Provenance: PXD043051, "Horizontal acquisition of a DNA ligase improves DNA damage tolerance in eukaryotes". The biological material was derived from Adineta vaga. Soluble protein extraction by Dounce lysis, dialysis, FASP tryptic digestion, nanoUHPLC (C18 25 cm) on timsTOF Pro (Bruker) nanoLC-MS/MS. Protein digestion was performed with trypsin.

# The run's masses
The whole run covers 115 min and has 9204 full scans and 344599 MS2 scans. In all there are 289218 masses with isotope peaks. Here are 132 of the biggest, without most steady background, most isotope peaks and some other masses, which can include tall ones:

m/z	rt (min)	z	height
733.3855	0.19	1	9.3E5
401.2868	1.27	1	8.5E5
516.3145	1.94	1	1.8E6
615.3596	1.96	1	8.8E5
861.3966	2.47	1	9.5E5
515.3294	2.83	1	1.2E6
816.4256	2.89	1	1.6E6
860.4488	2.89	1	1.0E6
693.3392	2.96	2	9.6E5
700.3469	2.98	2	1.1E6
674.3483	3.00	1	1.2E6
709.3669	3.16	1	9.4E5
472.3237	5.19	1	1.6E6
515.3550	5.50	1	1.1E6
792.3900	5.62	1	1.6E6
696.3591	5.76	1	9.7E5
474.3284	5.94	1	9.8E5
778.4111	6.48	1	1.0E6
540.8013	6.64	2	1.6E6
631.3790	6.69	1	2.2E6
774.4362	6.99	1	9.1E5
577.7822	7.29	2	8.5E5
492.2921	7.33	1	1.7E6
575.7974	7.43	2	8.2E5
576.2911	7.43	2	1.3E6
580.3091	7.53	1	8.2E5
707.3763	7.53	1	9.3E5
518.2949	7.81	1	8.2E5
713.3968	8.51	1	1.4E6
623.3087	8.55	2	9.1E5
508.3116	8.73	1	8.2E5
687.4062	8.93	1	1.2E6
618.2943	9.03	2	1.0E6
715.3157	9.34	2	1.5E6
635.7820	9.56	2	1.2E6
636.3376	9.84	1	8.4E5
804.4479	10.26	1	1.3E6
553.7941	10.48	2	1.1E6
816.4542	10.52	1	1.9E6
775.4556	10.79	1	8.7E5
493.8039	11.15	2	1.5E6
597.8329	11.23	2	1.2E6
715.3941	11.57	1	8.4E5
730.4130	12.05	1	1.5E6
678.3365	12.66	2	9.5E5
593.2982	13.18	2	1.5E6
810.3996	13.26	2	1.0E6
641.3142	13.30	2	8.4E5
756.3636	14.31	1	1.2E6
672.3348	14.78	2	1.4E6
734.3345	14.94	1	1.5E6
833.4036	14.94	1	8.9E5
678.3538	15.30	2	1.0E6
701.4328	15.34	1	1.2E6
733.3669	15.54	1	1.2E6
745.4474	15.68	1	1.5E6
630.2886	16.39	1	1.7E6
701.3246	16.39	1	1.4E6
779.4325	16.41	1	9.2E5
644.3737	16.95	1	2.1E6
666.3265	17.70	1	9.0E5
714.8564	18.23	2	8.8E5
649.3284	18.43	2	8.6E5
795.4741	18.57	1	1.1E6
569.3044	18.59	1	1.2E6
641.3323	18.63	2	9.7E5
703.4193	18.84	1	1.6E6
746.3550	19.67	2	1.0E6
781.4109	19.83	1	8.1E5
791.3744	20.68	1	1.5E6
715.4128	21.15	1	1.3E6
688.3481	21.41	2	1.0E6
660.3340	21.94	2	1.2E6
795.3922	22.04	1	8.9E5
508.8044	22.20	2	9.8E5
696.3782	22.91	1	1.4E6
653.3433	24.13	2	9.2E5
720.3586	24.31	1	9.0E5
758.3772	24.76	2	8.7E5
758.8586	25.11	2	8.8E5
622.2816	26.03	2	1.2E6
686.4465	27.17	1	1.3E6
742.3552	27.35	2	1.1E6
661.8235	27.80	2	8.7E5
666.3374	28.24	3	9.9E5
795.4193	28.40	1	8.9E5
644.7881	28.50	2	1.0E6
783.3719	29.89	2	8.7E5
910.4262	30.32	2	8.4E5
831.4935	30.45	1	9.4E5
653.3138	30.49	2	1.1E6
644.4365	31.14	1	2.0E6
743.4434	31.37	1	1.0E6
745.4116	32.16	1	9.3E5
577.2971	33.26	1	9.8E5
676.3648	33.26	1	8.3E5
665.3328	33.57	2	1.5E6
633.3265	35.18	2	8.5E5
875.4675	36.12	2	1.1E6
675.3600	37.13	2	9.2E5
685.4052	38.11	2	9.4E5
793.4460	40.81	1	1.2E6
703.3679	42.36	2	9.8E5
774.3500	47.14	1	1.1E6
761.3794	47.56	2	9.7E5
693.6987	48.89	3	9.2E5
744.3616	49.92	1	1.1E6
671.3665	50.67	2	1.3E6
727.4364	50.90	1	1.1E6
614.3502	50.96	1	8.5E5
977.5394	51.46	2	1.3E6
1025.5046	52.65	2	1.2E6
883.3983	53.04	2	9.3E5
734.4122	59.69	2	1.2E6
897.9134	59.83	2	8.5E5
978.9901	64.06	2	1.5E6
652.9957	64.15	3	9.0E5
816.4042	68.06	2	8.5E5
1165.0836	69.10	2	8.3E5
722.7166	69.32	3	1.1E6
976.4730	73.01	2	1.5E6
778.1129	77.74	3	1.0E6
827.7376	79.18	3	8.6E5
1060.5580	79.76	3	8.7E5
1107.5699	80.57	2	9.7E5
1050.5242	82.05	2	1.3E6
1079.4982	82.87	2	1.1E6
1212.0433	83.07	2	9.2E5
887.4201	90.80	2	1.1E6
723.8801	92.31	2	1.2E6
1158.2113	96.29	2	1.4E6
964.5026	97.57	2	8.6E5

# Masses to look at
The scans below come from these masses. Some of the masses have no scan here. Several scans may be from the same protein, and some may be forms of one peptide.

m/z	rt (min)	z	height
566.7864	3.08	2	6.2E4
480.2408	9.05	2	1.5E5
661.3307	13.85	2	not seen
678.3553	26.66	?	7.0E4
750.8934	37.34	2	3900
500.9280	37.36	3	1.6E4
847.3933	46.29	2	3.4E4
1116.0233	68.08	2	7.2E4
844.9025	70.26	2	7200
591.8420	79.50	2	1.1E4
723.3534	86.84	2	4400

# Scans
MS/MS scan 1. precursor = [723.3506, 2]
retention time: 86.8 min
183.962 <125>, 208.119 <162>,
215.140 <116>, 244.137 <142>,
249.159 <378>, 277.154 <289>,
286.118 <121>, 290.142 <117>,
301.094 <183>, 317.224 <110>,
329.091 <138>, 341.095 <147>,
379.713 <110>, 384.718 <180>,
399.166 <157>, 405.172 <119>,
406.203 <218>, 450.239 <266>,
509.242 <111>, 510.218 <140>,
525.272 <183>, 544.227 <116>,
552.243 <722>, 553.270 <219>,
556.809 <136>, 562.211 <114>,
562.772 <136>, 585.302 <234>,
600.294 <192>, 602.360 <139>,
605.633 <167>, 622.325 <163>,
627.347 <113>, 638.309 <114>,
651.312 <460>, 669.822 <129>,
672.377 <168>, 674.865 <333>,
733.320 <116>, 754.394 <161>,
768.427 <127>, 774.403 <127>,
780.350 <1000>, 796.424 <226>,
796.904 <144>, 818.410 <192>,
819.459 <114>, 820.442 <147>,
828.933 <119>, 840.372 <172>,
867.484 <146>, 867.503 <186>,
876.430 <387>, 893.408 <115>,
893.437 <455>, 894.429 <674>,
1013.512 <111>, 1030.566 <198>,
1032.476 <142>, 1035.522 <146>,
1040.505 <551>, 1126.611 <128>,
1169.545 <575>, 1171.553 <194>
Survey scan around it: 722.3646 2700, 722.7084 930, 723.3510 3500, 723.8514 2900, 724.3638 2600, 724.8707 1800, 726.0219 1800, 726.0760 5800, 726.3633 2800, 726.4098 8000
Ranked matches:
1. LYEFLEVFDDR 0.99
Explained peaks: y6 780.350 | y4 552.243 | y9 1169.545 | y8 1040.505 | y5 651.312 | y7 893.437 | a2 249.159 | b2 277.154 | b4 553.270 | b3 406.203 | a4 525.272 | y3 405.172 | y2 290.142

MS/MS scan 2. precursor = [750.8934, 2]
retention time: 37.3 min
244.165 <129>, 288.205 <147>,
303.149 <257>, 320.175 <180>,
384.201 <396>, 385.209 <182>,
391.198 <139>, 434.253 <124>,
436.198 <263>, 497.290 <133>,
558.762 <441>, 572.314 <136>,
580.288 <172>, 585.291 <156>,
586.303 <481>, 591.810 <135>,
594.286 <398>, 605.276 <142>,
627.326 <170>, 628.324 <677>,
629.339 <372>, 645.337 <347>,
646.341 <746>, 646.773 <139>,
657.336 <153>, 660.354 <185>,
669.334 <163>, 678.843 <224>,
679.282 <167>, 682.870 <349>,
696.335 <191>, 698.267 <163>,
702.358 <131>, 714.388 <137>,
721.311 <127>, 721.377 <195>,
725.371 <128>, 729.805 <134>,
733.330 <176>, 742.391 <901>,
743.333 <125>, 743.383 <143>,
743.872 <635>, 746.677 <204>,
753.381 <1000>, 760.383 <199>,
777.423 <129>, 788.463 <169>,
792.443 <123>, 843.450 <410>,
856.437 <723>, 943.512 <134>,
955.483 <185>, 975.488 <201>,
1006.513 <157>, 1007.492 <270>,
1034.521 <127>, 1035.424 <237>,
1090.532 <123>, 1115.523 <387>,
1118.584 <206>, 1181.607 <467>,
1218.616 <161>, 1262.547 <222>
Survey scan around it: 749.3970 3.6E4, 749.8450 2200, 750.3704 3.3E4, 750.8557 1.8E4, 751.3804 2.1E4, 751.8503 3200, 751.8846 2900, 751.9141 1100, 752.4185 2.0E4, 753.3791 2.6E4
Ranked matches:
1. YRPLDNPFSHVR 0.90
Explained peaks: y6 742.391 | b7 856.437 | y5-17 628.324 | y10 1181.607 | b5 645.337 | b2-17 303.149 | y11-18^2+ 660.354 | b2 320.175 | b5-18 627.326 | y6-17 725.371 | b9 1090.532

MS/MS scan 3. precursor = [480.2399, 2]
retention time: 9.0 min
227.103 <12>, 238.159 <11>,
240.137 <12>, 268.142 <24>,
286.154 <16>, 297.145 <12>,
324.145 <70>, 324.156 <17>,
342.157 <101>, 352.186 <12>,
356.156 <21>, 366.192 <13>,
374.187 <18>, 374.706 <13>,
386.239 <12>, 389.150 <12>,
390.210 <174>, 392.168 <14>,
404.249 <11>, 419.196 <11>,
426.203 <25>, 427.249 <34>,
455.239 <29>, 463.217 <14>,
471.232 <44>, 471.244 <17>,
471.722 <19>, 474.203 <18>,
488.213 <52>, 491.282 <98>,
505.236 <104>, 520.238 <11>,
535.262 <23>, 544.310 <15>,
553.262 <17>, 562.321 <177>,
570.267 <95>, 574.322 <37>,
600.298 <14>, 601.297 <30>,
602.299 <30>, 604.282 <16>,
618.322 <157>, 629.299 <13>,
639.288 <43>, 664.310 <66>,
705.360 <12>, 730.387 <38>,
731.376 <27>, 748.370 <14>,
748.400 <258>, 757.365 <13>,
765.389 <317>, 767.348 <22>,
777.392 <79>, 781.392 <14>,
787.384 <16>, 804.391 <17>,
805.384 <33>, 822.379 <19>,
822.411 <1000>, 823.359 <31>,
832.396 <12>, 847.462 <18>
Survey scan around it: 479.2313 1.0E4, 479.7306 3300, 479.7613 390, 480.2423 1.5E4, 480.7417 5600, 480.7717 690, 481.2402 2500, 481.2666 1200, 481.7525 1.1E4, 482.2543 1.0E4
Ranked matches:
1. HGFIDSQR 0.99
Explained peaks: y7 822.411 | y6 765.389 | y3 390.210 | y5 618.322 | y4 505.236 | b3 342.157 | b5 570.267 | b3-18 324.145 | y4-17 488.213 | prec-18^2+ 471.232 | b6-18 639.288 | y7-17 805.384 | y5-17 601.297 | b4 455.239 | b7-18 767.348 | prec-17^2+ 471.722 | y2-17 286.154 | y6-17 748.370 | int(FIDS) 463.217

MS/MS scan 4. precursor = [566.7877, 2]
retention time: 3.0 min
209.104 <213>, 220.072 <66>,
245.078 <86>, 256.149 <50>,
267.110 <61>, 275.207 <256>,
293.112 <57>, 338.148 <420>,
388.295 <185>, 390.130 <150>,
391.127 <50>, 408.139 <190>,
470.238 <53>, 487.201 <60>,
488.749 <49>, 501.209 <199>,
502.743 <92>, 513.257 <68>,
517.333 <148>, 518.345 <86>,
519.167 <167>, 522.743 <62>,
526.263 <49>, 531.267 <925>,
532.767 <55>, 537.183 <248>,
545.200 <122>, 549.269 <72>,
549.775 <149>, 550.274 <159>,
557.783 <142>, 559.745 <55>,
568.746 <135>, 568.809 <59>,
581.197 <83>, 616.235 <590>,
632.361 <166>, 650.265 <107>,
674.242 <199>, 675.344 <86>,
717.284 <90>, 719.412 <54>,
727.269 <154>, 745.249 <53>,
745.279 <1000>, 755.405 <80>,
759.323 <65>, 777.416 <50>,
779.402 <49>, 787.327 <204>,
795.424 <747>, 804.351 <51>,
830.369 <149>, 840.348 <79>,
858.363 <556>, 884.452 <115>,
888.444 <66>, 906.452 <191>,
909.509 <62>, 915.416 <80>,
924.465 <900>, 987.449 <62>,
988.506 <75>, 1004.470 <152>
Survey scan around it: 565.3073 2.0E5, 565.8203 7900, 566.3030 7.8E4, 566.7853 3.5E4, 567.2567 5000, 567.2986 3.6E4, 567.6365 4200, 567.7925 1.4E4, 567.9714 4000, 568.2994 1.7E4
Ranked matches:
1. AHEYDEIKK 0.99
Explained peaks: b6 745.279 | y8^2+ 531.267 | y7 924.465 | y6 795.424 | b5 616.235 | b7 858.363 | b3 338.148 | y2 275.207 | int(EYDE) 537.183 | b2 209.104 | b4 501.209 | y7-18 906.452 | int(EYD) 408.139 | y3 388.295 | y5 632.361 | b6-18 727.269 | int(EYD-18) 390.130 | a7 830.369 | y4 517.333 | prec-18^2+ 557.783 | int(HEYD) 545.200 | a6 717.284 | int(DE) 245.078 | b7-18 840.348 | int(HE) 267.110 | int(EY) 293.112 | y6-18 777.416

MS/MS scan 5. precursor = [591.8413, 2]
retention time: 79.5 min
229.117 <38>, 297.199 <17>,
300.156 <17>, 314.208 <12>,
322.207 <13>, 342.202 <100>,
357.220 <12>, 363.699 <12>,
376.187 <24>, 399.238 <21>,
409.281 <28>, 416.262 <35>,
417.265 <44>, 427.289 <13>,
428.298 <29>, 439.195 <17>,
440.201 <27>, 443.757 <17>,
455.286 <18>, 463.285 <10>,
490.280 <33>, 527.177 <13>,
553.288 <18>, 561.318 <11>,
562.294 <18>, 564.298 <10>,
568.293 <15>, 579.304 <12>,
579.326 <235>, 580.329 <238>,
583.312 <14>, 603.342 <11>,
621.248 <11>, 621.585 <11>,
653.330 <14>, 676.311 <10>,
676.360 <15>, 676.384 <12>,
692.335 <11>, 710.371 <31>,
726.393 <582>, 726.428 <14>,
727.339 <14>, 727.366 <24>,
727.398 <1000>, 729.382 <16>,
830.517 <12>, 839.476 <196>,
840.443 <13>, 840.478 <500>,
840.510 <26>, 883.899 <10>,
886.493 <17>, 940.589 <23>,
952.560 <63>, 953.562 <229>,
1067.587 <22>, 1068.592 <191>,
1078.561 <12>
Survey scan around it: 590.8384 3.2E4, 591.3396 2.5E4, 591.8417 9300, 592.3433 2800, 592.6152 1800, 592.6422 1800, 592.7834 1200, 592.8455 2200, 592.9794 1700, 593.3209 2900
Ranked matches: none found
Part of the spectrum fits: LDLIFYQLR, 2+, precursor 590.84. Ions: b2 229.117 | b3 342.202 | y3 416.262 | b4 455.286 | y4 579.326 | y5 726.393 | y6 839.476 | y7 952.560 | y8 1067.587

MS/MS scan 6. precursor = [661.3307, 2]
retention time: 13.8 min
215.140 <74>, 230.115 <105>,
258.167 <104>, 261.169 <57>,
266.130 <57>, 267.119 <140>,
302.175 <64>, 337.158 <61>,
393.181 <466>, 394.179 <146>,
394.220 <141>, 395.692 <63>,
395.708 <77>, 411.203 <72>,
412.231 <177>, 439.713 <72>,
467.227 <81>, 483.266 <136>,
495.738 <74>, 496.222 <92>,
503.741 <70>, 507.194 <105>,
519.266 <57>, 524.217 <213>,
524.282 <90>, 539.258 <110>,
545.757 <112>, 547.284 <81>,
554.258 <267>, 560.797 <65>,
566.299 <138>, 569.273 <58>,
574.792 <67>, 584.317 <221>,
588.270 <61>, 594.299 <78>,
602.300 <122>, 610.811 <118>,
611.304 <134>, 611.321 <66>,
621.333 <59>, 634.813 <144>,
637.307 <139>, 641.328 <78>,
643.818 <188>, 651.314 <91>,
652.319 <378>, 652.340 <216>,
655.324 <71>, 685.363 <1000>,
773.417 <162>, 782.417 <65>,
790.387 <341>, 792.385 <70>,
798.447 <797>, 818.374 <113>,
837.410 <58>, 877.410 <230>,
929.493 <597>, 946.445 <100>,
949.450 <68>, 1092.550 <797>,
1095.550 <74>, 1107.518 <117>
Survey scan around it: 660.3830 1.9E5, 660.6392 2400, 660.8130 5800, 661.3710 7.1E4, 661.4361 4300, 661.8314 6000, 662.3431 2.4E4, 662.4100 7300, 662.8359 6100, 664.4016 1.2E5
Ranked matches:
1. TQYMITTAHQK 0.99
Explained peaks: y6 685.363 | y7 798.447 | y9 1092.550 | y8 929.493 | b3 393.181 | prec-18^2+ 652.319 | y5 584.317 | b4 524.217 | y3 412.231 | y3-18 394.220 | b5 637.307 | y5-18 566.299 | y4 483.266 | y10-17^2+ 602.300 | y10^2+ 610.811 | b2 230.115 | b4-17 507.194 | a4 496.222 | int(IT) 215.140 | int(TTAH) 411.203 | b10^2+ 588.270

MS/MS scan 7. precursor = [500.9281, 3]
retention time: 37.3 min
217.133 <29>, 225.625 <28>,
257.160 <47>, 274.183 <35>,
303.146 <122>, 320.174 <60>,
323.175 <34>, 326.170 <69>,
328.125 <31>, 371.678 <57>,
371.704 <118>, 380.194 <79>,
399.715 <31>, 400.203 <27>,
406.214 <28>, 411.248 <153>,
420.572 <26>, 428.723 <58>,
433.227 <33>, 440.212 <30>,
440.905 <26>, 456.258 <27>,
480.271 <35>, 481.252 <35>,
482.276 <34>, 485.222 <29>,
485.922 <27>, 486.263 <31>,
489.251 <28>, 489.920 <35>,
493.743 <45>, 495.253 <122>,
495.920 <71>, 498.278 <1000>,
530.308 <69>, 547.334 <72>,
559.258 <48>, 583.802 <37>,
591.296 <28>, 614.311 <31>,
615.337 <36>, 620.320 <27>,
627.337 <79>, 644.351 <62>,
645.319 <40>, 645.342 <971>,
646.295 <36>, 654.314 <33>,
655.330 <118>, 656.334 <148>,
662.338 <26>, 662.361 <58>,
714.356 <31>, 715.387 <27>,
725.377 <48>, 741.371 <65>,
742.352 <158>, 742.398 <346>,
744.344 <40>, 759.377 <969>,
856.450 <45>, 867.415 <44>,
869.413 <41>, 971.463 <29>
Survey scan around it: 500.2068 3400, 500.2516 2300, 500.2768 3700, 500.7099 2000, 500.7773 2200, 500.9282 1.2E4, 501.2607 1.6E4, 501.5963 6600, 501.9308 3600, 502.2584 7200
The same neutral mass as scan 2, in a different charge state and at about the same time. The peaks in common include that scan's b2, b5 and y6.
Ranked matches:
1. YRPLDNPFSHVR 0.99
Explained peaks: y4 498.278 | b5 645.342 | b6 759.377 | y6 742.398 | b6-17 742.352 | y3 411.248 | prec-17^3+ 495.253 | b2-17 303.146 | b11-17^2+ 655.330 | y6^2+ 371.704 | b6^2+ 380.194 | b5-18 627.337 | int(PLD) 326.170 | b4 530.308 | b6-18 741.371 | b2 320.174 | b7^2+ 428.723 | b6-17^2+ 371.678 | y6-17 725.377 | y2-17 257.160 | y7 856.450 | b8-17^2+ 493.743 | y2 274.183 | y4-17 481.252 | y4-18 480.271 | b5^2+ 323.175 | int(RPLD) 482.276 | b10^2+ 614.311 | int(PLDN) 440.212 | y8 971.463 | y10^2+ 591.296 | b3-17 400.203

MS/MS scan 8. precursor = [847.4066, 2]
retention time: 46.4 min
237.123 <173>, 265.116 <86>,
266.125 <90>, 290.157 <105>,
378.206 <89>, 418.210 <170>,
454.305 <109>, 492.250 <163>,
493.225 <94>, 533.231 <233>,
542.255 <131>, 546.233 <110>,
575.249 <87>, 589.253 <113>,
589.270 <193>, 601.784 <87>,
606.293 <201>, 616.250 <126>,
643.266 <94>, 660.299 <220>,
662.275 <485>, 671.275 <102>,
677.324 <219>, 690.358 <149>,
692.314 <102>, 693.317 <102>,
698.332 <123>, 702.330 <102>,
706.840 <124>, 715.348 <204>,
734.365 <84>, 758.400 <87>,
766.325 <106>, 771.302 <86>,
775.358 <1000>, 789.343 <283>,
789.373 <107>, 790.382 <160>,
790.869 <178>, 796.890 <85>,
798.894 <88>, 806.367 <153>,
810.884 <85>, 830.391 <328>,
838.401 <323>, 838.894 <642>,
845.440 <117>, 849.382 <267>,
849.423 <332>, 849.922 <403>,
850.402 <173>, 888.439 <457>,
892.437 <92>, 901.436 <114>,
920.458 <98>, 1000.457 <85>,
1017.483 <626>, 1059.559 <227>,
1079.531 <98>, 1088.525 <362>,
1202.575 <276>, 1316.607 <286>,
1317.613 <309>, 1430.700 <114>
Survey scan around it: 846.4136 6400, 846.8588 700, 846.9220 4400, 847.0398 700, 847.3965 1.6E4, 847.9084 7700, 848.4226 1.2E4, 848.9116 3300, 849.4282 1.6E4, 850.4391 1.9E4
Ranked matches:
1. TYLNNAEIIEDENR 0.99
Explained peaks: y6 775.358 | prec-17^2+ 838.894 | y8 1017.483 | y5 662.275 | y7 888.439 | y9 1088.525 | prec-18^2+ 838.401 | y11 M+1 1317.613 | y11 1316.607 | b7-17 789.343 | y10 1202.575 | y4 533.231 | b6-17 660.299 | b6 677.324 | y12^2+ 715.348 | b5 606.293 | b5-17 589.270 | a2 237.123 | y3 418.210 | b4 492.250 | b7 806.367 | y12-17^2+ 706.840 | b8-18 901.436 | b3 378.206 | y10^2+ 601.784 | b2 265.116 | y8-17 1000.457 | y13^2+ 796.890

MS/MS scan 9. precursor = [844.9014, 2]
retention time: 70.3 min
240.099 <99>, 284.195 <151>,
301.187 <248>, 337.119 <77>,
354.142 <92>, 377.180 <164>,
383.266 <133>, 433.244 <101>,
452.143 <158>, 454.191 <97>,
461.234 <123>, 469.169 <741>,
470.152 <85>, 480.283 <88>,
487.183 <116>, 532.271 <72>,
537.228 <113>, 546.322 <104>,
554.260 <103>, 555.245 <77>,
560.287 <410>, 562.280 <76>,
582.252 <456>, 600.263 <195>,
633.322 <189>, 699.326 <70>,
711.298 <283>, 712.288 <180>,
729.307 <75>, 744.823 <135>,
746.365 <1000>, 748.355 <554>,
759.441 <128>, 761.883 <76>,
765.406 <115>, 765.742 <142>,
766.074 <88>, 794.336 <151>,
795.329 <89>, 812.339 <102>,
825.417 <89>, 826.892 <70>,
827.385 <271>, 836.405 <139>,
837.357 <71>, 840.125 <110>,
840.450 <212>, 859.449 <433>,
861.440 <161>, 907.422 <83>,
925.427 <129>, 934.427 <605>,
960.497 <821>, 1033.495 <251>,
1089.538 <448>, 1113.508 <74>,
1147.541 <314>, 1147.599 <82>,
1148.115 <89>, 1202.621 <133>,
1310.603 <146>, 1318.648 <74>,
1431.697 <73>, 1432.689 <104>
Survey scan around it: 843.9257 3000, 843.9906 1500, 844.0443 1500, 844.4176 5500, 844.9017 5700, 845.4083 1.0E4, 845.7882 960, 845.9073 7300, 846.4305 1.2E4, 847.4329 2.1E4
Ranked matches:
1. EQNDLETLWC[+57.0215]VGPK 0.99
Explained peaks: y6 746.365 | y8 960.497 | b4-18 469.169 | b5-18 582.252 | y9 1089.538 | y7 859.449 | y5 560.287 | b6-18 711.298 | y3 301.187 | b5 600.263 | y10 1202.621 | b8-18 925.427 | b4 487.183 | y12 M+1 1432.689 | b7-18 812.339 | b2-18 240.099 | b3-18 354.142 | b4-17 470.152 | b6 729.307 | y12 1431.697

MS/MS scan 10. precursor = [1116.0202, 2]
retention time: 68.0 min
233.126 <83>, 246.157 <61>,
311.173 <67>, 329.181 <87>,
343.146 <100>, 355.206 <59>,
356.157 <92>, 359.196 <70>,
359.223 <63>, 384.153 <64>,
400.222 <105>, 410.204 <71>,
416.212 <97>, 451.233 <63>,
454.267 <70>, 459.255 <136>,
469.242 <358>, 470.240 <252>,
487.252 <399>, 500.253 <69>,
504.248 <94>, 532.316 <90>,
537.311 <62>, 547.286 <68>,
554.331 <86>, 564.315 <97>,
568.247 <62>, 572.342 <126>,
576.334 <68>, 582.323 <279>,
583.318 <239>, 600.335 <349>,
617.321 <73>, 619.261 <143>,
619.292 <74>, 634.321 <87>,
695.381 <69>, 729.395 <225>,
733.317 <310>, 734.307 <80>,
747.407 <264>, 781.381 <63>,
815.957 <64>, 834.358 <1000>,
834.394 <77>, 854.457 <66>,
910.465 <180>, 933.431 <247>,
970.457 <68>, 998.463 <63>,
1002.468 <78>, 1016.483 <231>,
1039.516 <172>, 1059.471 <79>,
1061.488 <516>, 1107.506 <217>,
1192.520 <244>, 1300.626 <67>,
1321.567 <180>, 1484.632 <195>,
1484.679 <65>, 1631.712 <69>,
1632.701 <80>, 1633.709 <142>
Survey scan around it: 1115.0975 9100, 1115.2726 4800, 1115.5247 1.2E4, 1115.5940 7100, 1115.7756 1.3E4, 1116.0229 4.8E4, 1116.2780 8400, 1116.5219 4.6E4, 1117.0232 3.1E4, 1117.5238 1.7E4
Ranked matches:
1. LSQSALFYEMQVTKDDEAR 0.90
Explained peaks: b5 487.252 | b5-18 469.242 | b6 600.335 | b6-18 582.323 | b7 747.407 | b6-17 583.318 | b7-18 729.395 | prec-17^2+ 1107.506 | b8 910.465 | b9 1039.516 | a5 459.255 | a6 572.342 | b4 416.212 | b3 329.181 | y7 834.394 | y13 1631.712 | b3-18 311.173 | y12 1484.679 | y2 246.157

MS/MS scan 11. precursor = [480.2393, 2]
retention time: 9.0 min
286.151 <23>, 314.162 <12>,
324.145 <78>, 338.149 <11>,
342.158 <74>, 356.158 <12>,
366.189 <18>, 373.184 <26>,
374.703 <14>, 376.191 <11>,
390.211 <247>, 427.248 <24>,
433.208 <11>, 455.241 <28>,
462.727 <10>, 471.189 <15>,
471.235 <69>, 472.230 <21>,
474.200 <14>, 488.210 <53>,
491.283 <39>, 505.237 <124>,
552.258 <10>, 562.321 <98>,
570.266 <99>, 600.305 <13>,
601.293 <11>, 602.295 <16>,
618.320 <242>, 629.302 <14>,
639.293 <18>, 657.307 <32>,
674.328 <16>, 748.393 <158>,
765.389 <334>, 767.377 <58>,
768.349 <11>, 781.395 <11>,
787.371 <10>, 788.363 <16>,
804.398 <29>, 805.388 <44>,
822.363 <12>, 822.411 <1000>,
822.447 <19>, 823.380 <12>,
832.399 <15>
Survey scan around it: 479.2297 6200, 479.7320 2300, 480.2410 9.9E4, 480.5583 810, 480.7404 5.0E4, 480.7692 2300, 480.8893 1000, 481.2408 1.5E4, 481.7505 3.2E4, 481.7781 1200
Same precursor as scan 3 and at about the same time. Shared peaks include that scan's b3, b4, b5, y3, y4, y5, y6 and y7.
Ranked matches:
1. HGFIDSQR 0.99
Explained peaks: y7 822.411 | y6 765.389 | y3 390.211 | y5 618.320 | y4 505.237 | b5 570.266 | b3-18 324.145 | b3 342.158 | prec-18^2+ 471.235 | y4-17 488.210 | y7-17 805.388 | b6 657.307 | y7-18 804.398 | b4 455.241 | y3-17 373.184 | a4 427.248 | y2-17 286.151 | b6-18 639.293 | a6 629.302 | y5-18 600.305 | a3 314.162 | y5-17 601.293 | int(GFID) 433.208 | b5-18 552.258

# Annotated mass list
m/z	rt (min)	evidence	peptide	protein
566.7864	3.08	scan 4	AHEYDEIKK	a variant or close relative of Fucose isomerase (A0A815F439)
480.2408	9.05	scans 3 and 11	HGFIDSQR	a variant or close relative of Fucose isomerase (A0A815F439)
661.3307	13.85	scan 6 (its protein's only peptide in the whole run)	TQYMITTAHQK	Band 7 domain-containing protein (A0A813YB34) (rests on one peptide)
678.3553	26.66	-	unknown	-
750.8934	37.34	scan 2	YRPLDNPFSHVR	Mitochondrial assembly of ribosomal large subunit protein 1 (A0A814T104)
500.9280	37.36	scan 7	YRPLDNPFSHVR	Mitochondrial assembly of ribosomal large subunit protein 1 (A0A814T104)
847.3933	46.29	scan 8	TYLNNAEIIEDENR	Rap guanine nucleotide exchange factor 2 (A0A813WBM9)
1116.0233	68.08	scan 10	LSQSALFYEMQVTKDDEAR	a variant or close relative of Fucose isomerase (A0A815F439)
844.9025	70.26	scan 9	EQNDLETLWC[+57.0215]VGPK	Mitochondrial assembly of ribosomal large subunit protein 1 (A0A814T104)
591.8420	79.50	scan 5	unknown	-
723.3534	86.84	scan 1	LYEFLEVFDDR	Rap guanine nucleotide exchange factor 2 (A0A813WBM9)

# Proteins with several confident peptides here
- Scans 1 and 8: 2 peptides of Rap guanine nucleotide exchange factor 2 (EDS130_LOCUS7400, A0A813WBM9, Adineta ricciae). These scans cover residues 520-530 and 1223-1236 of its 1608 residues.
- Scans 2, 7 and 9: 2 peptides of Mitochondrial assembly of ribosomal large subunit protein 1 (EDS130_LOCUS12544, A0A814T104, Adineta ricciae). These scans cover residues 187-200 and 234-245 of its 304 residues.
- Scans 3, 4, 10 and 11: 3 peptides of Fucose isomerase (EDS130_LOCUS31665, A0A815F439, Adineta ricciae) or of its close relatives.